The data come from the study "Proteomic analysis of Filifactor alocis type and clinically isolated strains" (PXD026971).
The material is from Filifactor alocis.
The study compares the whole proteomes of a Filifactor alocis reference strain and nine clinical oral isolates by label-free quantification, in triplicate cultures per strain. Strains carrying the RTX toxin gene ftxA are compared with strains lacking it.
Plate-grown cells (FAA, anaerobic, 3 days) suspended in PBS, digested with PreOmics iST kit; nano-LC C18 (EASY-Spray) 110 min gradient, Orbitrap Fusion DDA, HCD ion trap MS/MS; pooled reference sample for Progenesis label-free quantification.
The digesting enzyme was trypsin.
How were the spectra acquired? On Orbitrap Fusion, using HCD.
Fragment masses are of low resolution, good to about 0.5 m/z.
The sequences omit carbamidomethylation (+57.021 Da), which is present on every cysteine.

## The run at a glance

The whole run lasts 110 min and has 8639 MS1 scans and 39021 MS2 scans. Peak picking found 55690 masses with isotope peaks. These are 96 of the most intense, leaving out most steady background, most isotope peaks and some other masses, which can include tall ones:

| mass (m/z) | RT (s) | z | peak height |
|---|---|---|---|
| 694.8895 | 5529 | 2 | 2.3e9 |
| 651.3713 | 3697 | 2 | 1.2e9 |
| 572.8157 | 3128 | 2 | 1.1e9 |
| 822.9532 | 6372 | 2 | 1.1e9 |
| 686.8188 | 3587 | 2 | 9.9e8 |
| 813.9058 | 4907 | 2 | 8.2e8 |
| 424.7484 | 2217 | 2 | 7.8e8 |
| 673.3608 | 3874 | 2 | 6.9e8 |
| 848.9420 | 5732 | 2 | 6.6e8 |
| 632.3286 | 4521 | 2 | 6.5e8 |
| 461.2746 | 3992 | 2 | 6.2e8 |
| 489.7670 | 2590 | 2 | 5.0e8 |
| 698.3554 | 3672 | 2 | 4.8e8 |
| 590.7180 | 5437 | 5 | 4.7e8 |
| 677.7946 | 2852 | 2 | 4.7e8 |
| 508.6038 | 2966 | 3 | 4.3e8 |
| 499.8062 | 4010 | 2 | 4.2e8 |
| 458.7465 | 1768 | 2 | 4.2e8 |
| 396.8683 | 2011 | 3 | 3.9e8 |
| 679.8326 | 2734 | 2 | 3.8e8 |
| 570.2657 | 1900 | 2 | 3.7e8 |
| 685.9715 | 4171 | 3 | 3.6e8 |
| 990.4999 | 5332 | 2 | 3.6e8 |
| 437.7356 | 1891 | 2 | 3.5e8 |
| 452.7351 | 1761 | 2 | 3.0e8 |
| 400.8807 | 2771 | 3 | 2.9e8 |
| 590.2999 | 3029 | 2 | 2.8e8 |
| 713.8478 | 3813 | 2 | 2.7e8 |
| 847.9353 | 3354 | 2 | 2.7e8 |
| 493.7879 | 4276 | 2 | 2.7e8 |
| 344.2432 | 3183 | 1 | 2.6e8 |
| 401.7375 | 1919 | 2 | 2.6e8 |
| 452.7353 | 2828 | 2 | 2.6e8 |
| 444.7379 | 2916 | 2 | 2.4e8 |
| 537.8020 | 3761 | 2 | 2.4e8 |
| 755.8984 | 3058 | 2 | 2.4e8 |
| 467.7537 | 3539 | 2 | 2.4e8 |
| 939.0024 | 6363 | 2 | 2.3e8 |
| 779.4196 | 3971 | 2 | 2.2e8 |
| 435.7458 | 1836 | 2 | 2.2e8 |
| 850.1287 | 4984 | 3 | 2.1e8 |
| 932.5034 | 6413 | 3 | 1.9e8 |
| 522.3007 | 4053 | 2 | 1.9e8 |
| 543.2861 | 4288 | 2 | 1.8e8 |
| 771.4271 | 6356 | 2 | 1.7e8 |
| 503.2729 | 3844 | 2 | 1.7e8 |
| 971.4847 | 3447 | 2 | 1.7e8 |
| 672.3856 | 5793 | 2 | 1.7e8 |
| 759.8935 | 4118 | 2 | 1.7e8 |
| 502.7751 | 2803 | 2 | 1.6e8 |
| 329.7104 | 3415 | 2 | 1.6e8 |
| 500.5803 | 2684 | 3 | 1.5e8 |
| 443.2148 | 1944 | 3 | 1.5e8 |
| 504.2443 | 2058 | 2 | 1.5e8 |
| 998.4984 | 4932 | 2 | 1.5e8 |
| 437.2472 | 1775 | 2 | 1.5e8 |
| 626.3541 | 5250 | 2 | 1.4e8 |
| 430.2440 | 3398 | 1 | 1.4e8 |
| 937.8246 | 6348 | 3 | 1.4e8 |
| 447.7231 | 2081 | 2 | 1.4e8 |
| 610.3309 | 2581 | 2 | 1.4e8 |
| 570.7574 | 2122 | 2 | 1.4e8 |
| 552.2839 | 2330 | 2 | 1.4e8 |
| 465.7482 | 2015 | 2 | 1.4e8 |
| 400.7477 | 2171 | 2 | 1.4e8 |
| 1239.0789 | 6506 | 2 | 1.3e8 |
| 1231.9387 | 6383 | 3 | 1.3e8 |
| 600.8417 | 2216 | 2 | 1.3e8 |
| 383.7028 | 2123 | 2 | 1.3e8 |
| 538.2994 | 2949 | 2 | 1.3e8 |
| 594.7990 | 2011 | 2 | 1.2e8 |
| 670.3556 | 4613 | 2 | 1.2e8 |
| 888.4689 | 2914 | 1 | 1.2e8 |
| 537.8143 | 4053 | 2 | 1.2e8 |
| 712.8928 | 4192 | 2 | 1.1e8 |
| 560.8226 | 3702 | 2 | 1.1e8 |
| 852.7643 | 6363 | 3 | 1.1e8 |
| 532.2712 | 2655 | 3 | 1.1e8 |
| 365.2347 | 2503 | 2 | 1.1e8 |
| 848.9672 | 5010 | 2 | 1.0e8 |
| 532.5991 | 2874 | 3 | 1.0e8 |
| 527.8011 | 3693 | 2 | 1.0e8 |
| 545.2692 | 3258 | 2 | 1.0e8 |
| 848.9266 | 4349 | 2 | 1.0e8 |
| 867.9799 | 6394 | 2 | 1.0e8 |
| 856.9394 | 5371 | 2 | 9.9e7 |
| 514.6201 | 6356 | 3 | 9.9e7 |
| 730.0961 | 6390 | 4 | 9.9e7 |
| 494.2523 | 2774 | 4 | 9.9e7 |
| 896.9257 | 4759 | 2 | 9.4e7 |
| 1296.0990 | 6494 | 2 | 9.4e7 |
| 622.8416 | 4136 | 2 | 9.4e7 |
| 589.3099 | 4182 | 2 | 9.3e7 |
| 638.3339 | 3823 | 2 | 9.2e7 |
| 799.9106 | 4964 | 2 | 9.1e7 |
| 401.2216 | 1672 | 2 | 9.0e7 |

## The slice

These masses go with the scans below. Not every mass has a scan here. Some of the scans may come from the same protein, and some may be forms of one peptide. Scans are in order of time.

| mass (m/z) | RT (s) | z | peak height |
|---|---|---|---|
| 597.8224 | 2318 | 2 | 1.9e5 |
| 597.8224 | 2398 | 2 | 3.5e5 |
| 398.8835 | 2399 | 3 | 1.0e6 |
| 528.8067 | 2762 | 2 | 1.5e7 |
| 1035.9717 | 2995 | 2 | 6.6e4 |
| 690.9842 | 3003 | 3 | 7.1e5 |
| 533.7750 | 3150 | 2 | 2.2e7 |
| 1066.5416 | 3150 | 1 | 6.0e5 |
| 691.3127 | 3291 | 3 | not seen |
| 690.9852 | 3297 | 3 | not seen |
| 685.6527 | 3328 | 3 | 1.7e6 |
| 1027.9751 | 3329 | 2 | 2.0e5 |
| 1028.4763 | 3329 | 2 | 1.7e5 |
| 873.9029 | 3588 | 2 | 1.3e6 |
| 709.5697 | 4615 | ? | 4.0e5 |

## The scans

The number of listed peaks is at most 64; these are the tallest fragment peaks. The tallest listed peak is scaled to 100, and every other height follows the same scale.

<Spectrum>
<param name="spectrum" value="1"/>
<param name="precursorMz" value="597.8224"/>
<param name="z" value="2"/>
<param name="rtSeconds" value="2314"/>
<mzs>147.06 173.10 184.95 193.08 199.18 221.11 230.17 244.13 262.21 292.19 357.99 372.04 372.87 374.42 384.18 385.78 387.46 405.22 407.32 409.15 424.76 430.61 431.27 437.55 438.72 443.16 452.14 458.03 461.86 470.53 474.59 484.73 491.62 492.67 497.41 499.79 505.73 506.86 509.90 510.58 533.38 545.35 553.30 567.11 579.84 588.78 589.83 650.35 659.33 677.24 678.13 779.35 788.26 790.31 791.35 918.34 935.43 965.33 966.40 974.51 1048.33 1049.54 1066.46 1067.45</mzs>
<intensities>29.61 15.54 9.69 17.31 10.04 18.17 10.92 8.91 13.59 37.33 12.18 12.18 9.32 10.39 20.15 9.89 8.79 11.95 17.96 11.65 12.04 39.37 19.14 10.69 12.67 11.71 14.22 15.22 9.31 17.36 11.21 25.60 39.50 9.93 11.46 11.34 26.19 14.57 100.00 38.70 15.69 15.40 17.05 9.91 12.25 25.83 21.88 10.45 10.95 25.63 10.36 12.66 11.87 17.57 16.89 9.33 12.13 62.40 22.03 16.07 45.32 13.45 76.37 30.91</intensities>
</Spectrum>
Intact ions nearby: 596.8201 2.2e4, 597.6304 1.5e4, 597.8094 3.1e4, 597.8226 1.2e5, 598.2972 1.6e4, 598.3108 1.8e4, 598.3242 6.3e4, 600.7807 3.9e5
Matched peaks:
1066.46 y9
965.33 y8
1048.33 b9
1067.45 y9 13C
147.06 y1
588.78 prec-H2O++
966.40 y8 13C
407.32 y3
545.35 b5
779.35 y6
935.43 b8
788.26 b7
659.33 b6
230.17 b2
650.35 y5
918.34 b8-NH3
Leading candidate: KTSVENEFLK [confident, 99%]
From: Copper amine oxidase domain protein (HMPREF0389_01545, D6GTV6)

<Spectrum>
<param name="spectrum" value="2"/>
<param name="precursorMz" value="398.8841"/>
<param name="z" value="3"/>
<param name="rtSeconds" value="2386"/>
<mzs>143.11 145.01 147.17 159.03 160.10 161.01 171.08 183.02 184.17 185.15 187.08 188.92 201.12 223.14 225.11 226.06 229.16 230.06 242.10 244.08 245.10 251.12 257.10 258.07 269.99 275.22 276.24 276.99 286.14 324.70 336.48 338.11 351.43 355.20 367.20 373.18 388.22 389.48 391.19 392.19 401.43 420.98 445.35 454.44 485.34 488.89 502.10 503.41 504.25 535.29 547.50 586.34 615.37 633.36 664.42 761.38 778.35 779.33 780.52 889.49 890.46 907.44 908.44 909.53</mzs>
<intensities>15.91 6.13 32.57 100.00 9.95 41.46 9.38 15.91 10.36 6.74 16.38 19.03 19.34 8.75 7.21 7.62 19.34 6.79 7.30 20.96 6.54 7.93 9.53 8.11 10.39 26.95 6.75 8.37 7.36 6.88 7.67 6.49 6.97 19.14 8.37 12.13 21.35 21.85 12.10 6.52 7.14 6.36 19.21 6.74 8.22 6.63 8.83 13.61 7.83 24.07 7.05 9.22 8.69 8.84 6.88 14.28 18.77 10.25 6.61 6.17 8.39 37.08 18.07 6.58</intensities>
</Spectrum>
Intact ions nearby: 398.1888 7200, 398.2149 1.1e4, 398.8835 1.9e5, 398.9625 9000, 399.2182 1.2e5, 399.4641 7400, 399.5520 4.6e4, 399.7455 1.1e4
Matched peaks:
161.01 a2
907.44 y7
147.17 y1
275.22 y2
535.29 y4
388.22 y3
445.35 y7-H2O++
188.92 b2
778.35 y6
908.44 y7 13C
761.38 y6-NH3
779.33 y6 13C
257.10 y2-H2O or b5-H2O++
171.08 b2-H2O
547.50 y9++
664.42 y5
454.44 y7++
Leading candidate: TSVENEFLKK [confident, 99%]
From: Copper amine oxidase domain protein (HMPREF0389_01545, D6GTV6)

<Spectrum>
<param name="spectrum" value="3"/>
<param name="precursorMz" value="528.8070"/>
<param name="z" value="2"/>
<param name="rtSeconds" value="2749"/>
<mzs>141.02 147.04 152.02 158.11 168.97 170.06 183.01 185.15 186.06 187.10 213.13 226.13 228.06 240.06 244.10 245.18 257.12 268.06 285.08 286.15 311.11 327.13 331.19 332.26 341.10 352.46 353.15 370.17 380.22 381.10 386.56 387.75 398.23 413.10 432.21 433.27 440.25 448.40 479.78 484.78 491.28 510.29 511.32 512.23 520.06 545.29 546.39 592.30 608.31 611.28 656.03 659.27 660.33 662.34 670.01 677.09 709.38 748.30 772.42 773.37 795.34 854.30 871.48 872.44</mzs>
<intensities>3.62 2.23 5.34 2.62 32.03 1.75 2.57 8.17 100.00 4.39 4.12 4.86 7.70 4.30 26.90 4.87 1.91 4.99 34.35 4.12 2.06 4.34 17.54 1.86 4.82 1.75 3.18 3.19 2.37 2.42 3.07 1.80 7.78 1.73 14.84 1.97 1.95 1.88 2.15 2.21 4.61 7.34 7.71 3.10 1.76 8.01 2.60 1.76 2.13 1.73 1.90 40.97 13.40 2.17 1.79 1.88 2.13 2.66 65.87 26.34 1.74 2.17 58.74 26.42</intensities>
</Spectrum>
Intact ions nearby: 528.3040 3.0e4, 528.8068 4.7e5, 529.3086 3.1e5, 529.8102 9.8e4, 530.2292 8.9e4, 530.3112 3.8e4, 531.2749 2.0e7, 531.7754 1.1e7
Matched peaks:
186.06 b2
772.42 y7
871.48 y8
659.27 y6
285.08 b3
168.97 b2-NH3
244.10 y2
872.44 y8 13C
773.37 y7 13C
331.19 y3
432.21 y4
660.33 y6 13C
545.29 y5
398.23 b4
268.06 b3-NH3
226.13 y2-H2O
370.17 a4
512.23 b5
158.11 a2
546.39 y5 13C
381.10 b4-NH3
380.22 b4-H2O
147.04 y1
608.31 b6-NH3
709.38 b7-NH3
433.27 y4 13C
Leading candidate: GQVINITSPK [confident, 99%]
From: Copper amine oxidase domain protein (HMPREF0389_01545, D6GTV6)

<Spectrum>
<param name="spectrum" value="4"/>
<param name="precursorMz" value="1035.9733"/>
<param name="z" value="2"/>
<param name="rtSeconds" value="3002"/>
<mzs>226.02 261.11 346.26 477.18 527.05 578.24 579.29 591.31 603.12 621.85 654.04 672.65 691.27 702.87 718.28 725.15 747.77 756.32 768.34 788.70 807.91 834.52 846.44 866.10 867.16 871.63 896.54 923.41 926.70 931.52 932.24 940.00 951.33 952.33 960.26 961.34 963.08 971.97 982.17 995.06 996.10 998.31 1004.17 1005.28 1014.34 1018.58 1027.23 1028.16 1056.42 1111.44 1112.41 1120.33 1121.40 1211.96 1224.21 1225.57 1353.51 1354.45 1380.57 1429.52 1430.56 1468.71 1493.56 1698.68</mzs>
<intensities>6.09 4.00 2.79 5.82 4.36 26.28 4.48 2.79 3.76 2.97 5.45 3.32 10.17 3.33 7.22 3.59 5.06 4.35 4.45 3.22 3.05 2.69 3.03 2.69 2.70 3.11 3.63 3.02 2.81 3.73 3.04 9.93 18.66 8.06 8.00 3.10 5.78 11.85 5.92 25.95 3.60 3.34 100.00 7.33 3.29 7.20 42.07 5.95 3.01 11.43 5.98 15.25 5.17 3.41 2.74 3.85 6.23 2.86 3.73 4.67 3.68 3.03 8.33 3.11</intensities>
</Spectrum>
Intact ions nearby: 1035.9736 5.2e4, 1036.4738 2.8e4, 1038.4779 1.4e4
Matched peaks:
1027.23 prec-H2O++
578.24 y5
951.33 y8
1120.33 b9
971.97 y16++
1111.44 y9
691.27 y6
1493.56 b12
952.33 y8 13C
960.26 b8
718.28 b6
1353.51 y11
226.02 b2
1112.41 y9 13C
477.18 y4
1121.40 b9 13C
579.29 y5 13C
603.12 b5
1380.57 b11
1698.68 y14
961.34 b8 13C
1468.71 y12
923.41 y15++
1354.45 y11 13C
Leading candidate: KPM(+15.99)TEDEICPYITTNDK [confident, 99%]
From: Copper amine oxidase domain protein (HMPREF0389_01545, D6GTV6)

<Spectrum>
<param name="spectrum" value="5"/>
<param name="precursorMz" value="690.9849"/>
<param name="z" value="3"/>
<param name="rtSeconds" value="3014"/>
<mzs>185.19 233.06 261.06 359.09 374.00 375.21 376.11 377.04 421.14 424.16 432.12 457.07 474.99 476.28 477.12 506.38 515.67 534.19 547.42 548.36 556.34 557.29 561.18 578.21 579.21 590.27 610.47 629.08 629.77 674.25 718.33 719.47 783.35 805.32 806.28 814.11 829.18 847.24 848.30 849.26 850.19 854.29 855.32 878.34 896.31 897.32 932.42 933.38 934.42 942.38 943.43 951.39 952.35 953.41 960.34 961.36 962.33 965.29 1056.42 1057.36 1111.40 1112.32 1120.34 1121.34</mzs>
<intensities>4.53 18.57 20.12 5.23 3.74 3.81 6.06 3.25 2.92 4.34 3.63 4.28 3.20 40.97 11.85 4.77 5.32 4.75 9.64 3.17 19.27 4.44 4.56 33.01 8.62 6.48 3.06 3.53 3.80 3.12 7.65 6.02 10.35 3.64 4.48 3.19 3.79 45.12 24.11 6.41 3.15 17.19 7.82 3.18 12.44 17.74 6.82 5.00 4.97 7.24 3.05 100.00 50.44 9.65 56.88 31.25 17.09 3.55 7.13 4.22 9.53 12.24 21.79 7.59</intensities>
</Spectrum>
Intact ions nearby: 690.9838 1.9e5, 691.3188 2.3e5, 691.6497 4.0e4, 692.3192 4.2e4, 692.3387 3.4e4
The same neutral mass as scan 4, at another charge and at about the same time. The peaks in common include scan 4's b6, b8, b9, y4, y5, y8 and y9.
Matched peaks:
951.39 y8
960.34 b8
952.35 y8 13C
847.24 b7
476.28 y8++
578.21 y5
961.36 b8 13C
1120.34 b9
556.34 y9++
854.29 y7
896.31 b15-H2O++
477.12 y4
1111.40 y9
579.21 y5 13C
855.32 y7 13C
718.33 b6
1121.34 b9 13C
376.11 y3
359.09 y3-NH3
424.16 b7++
457.07 b4-NH3
674.25 y6-NH3
Leading candidate: KPM(+15.99)TEDEICPYITTNDK [confident, 99%]
From: Copper amine oxidase domain protein (HMPREF0389_01545, D6GTV6)

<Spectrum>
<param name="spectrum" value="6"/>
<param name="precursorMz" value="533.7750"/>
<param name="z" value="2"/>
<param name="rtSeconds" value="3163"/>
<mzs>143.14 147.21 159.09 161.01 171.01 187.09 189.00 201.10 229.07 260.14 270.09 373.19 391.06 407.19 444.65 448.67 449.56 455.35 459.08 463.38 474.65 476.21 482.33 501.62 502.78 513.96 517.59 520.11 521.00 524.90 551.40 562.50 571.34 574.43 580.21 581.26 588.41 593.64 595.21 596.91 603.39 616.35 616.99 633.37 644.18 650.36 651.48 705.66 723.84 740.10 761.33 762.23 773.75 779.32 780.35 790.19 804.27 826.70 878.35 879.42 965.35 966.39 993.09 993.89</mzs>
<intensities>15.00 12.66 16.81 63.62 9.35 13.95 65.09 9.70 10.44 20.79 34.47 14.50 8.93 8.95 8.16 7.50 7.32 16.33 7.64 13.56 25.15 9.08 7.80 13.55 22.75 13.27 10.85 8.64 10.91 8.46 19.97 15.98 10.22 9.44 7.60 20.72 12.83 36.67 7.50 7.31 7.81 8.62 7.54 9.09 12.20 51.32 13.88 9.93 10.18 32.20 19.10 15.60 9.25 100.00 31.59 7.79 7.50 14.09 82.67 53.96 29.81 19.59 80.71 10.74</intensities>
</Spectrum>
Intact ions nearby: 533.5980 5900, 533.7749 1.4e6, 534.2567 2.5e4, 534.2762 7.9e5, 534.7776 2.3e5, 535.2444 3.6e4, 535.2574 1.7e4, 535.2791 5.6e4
Compared with scan 1, this peptide measures about 128.09 Da lighter. Shared peaks include that scan's y3, y5, y6 and y8.
Matched peaks:
779.32 y6
878.35 y7
189.00 b2
161.01 a2
879.42 y7 13C
650.36 y5
270.09 b3-H2O
780.35 y6 13C
965.35 y8
260.14 y2
966.39 y8 13C
761.33 y6-H2O
651.48 y5 13C
171.01 b2-H2O
407.19 y3
524.90 prec-H2O++
790.19 b7-NH3
Leading candidate: TSVENEFLK [confident, 99%]
From: Copper amine oxidase domain protein (HMPREF0389_01545, D6GTV6)

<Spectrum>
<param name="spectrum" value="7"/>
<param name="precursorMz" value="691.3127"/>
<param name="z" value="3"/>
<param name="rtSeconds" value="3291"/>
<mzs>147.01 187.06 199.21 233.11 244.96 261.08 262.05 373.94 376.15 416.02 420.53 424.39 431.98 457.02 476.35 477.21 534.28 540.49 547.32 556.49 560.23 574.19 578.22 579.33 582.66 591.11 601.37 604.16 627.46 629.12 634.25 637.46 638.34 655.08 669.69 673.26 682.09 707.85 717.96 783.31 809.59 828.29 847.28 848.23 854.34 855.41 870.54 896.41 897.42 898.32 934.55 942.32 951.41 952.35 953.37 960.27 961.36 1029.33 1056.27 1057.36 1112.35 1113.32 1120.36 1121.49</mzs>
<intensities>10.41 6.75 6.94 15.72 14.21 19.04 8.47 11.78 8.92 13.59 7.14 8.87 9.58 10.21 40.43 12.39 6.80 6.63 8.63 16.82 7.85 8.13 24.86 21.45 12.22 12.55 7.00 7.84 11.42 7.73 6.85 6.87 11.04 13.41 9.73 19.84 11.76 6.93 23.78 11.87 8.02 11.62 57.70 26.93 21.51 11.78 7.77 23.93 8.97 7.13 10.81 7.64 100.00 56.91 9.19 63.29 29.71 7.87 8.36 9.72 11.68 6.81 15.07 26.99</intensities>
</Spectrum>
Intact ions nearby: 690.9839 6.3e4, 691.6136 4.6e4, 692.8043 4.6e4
Matched peaks: no ion series assigned
Leading candidate: no reliable match

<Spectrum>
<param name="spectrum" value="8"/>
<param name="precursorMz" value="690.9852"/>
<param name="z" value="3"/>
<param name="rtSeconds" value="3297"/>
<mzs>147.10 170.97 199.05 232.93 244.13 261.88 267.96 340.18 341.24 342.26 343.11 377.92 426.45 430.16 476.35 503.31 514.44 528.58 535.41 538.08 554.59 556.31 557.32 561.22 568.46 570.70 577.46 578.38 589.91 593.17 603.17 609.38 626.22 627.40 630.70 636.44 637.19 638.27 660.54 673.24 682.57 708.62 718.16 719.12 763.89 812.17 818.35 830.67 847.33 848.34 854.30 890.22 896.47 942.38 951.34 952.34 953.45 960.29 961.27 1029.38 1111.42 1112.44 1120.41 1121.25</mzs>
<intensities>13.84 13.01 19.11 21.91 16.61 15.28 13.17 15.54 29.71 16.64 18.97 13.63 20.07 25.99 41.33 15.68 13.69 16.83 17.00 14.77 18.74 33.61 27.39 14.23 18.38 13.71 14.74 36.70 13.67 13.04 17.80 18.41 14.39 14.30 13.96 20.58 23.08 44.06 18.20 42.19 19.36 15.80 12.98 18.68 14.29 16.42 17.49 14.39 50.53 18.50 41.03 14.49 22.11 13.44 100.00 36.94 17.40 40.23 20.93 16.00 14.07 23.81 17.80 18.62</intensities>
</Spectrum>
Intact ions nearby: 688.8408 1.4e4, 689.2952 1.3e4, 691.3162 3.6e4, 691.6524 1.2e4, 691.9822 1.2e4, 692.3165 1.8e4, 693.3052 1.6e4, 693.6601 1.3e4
The same precursor as scan 5, but 5 min later. Shared peaks include scan 5's b7, b8, b9, y7, y8, y8++, y9 and y9++.
Matched peaks:
951.34 y8
847.33 b7
673.24 y6-H2O
476.35 y8++
854.30 y7
960.29 b8
952.34 y8 13C
556.31 y9++
896.47 b15-H2O++
961.27 b8 13C
609.38 b10++
603.17 b5
1120.41 b9
561.22 b9++ or y5-NH3
1111.42 y9
147.10 y1
718.16 b6
Leading candidate: KPM(+15.99)TEDEICPYITTNDK [confident, 99%]
From: Copper amine oxidase domain protein (HMPREF0389_01545, D6GTV6)

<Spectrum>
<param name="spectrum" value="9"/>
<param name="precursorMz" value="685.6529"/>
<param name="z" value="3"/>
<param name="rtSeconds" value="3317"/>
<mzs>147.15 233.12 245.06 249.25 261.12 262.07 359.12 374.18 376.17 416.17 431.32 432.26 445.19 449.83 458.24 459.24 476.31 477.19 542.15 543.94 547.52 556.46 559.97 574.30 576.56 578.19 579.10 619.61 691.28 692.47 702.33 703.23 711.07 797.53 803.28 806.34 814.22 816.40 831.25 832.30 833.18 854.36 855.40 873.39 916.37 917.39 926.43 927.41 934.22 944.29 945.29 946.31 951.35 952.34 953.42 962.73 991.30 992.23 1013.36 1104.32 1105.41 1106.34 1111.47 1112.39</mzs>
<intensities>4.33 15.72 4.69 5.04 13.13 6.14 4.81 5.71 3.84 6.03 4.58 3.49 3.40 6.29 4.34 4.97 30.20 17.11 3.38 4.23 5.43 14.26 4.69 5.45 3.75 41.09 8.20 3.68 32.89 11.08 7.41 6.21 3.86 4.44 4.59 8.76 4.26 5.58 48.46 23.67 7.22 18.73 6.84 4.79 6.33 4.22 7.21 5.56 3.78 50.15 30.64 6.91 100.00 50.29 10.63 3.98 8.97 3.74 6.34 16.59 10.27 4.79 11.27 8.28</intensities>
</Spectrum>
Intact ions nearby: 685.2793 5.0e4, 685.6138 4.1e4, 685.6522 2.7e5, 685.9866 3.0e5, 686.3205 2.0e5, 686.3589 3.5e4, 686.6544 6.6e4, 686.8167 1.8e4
Compared with scan 4, the neutral mass is about 16.00 Da lighter. The peaks in common include scan 4's y4, y5, y6, y8 and y9. Moved by the same mass: that scan's b6 to 702.33, b8 to 944.29, b9 to 1104.32.
Matched peaks:
951.35 y8
952.34 y8 13C
944.29 b8
831.25 b7
578.19 y5
691.28 y6
945.29 b8 13C
476.31 y8++
832.30 b7 13C
854.36 y7
477.19 y4
1104.32 b9
556.46 y9++
1111.47 y9
692.47 y6 13C
1105.41 b9 13C
1112.39 y9 13C
579.10 y5 13C
702.33 b6
855.40 y7 13C
416.17 b7++
459.24 y4-H2O
359.12 y3-NH3
245.06 y2-NH3
803.28 a7
458.24 b4
147.15 y1
814.22 b7-NH3
376.17 y3
Leading candidate: KPMTEDEICPYITTNDK [confident, 99%]
From: Copper amine oxidase domain protein (HMPREF0389_01545, D6GTV6)

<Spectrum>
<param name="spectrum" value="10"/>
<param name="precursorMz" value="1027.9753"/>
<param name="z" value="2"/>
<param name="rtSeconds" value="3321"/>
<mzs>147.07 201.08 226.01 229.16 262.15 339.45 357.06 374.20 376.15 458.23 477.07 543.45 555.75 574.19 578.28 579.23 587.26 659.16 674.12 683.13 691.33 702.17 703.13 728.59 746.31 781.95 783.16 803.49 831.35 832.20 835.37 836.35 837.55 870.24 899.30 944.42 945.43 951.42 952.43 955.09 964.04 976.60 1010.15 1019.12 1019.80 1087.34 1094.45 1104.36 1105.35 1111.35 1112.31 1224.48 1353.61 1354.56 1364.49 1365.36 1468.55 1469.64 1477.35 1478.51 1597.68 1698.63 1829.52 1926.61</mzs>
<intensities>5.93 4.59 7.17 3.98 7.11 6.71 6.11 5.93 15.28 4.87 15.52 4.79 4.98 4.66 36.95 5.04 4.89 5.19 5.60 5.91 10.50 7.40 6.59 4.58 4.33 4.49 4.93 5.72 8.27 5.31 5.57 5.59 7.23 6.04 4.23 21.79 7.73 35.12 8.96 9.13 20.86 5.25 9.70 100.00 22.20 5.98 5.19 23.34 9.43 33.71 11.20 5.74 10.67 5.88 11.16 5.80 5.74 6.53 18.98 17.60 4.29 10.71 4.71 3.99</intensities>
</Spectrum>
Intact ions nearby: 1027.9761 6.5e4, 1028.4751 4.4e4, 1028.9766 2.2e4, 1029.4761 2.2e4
Same neutral mass as scan 9, in a different charge state and at about the same time. Recurring here: that scan's b9, y1, y3, y4, y5, y6, y8 and y9.
Matched peaks:
1019.12 prec-H2O++
578.28 y5
951.42 y8
1111.35 y9
1104.36 b9
1019.80 prec-NH3++
944.42 b8
964.04 y16++
477.07 y4
376.15 y3
1112.31 y9 13C
1364.49 b11
1698.63 y14
1353.61 y11
691.33 y6
1105.35 b9 13C
955.09 b16++ or y16-H2O++
952.43 y8 13C
831.35 b7
945.43 b8 13C
702.17 b6
226.01 b2
262.15 y2
1469.64 y12 13C
357.06 b3
1087.34 b9-NH3
147.07 y1
1354.56 y11 13C
1365.36 b11 13C
1224.48 y10
1468.55 y12
836.35 y7-H2O
832.20 b7 13C
1094.45 y9-NH3
579.23 y5 13C
587.26 b5
458.23 b4
1597.68 y13
Leading candidate: KPMTEDEICPYITTNDK [confident, 99%]
From: Copper amine oxidase domain protein (HMPREF0389_01545, D6GTV6)

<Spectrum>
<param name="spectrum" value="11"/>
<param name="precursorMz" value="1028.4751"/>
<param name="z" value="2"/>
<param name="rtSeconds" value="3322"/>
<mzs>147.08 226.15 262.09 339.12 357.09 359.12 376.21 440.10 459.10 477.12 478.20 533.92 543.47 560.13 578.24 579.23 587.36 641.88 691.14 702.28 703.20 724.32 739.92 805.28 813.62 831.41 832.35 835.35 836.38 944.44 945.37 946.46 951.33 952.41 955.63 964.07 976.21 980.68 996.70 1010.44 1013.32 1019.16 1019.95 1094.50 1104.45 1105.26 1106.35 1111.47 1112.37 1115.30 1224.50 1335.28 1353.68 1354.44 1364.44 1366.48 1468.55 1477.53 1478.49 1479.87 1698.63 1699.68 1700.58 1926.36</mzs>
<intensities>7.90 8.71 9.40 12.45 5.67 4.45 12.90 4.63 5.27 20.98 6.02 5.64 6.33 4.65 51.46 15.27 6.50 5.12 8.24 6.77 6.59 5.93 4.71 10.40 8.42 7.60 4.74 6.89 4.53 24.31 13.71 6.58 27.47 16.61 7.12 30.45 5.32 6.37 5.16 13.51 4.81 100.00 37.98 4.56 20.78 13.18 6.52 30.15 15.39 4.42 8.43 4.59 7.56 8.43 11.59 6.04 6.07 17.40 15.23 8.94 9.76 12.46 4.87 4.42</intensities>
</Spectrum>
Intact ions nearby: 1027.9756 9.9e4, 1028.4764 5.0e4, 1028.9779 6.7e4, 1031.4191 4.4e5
Matched peaks:
1019.16 prec-H2O++
578.24 y5
964.07 y16++
1111.47 y9
951.33 y8
944.44 b8
477.12 y4
1104.45 b9
1477.53 b12
952.41 y8 13C
1112.37 y9 13C
579.23 y5 13C
1478.49 b12 13C
945.37 b8 13C
1105.26 b9 13C
376.21 y3
1699.68 y14 13C
339.12 b3-H2O
1364.44 b11
1698.63 y14
262.09 y2
226.15 b2
1224.50 y10
691.14 y6
147.08 y1
831.41 b7
1353.68 y11
702.28 b6
587.36 b5
1468.55 y12
478.20 y4 13C
357.09 b3
459.10 y4-H2O
832.35 b7 13C
560.13 y5-H2O
440.10 b4-H2O
1094.50 y9-NH3
359.12 y3-NH3
Leading candidate: KPMTEDEICPYITTNDK via the M+1 peak [confident, 99%]
From: Copper amine oxidase domain protein (HMPREF0389_01545, D6GTV6)

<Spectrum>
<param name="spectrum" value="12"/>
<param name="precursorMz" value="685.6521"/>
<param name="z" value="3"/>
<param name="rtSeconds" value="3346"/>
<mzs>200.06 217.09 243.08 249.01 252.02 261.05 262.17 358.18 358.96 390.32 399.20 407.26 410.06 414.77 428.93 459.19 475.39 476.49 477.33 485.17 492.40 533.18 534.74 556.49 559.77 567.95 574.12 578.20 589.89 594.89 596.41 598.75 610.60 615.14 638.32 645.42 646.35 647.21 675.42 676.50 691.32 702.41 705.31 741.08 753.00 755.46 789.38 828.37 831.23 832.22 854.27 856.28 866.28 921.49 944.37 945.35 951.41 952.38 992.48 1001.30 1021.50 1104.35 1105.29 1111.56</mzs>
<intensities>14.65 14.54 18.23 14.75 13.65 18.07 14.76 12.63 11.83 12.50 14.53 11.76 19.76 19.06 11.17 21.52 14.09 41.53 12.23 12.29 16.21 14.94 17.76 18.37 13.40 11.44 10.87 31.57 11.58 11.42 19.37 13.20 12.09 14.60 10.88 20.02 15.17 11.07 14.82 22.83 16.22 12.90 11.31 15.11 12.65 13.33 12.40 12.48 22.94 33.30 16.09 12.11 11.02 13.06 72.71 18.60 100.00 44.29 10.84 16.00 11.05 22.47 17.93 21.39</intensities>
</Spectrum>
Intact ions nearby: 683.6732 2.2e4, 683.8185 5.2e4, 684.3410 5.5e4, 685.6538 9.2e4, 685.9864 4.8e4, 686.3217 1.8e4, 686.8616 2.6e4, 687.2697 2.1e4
The same neutral mass as scan 10, in a different charge state and at about the same time. The peaks in common include scan 10's b8, b9, y5, y6, y8 and y9.
Matched peaks:
951.41 y8
944.37 b8
952.38 y8 13C
476.49 y8++
578.20 y5
1104.35 b9
459.19 y4-H2O
1111.56 y9
945.35 b8 13C
556.49 y9++
1105.29 b9 13C
691.32 y6
854.27 y7
Leading candidate: KPMTEDEICPYITTNDK [confident, 99%]
From: Copper amine oxidase domain protein (HMPREF0389_01545, D6GTV6)

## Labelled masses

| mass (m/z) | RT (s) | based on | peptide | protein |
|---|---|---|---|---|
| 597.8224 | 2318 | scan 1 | KTSVENEFLK | Copper amine oxidase domain protein (D6GTV6) |
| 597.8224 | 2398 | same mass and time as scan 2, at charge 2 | TSVENEFLKK | Copper amine oxidase domain protein (D6GTV6) |
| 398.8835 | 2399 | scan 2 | TSVENEFLKK | Copper amine oxidase domain protein (D6GTV6) |
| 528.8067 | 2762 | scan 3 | GQVINITSPK | Copper amine oxidase domain protein (D6GTV6) |
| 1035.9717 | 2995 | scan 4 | KPM(+15.99)TEDEICPYITTNDK | Copper amine oxidase domain protein (D6GTV6) |
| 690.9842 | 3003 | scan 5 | KPM(+15.99)TEDEICPYITTNDK | Copper amine oxidase domain protein (D6GTV6) |
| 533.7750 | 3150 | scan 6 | TSVENEFLK | Copper amine oxidase domain protein (D6GTV6) |
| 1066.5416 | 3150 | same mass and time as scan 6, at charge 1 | TSVENEFLK | Copper amine oxidase domain protein (D6GTV6) |
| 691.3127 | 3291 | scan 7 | no label | - |
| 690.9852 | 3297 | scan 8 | KPM(+15.99)TEDEICPYITTNDK | Copper amine oxidase domain protein (D6GTV6) |
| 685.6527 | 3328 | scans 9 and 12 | KPMTEDEICPYITTNDK | Copper amine oxidase domain protein (D6GTV6) |
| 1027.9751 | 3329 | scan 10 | KPMTEDEICPYITTNDK | Copper amine oxidase domain protein (D6GTV6) |
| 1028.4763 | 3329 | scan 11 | KPMTEDEICPYITTNDK via the M+1 peak | Copper amine oxidase domain protein (D6GTV6) |
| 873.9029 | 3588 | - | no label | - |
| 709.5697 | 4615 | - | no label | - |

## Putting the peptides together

- Scans 1, 2, 3, 4, 5, 6, 8, 9, 10, 11 and 12: 5 peptides of Copper amine oxidase domain protein (HMPREF0389_01545, D6GTV6). These scans cover residues 80-106 and 132-142 of its 272 residues.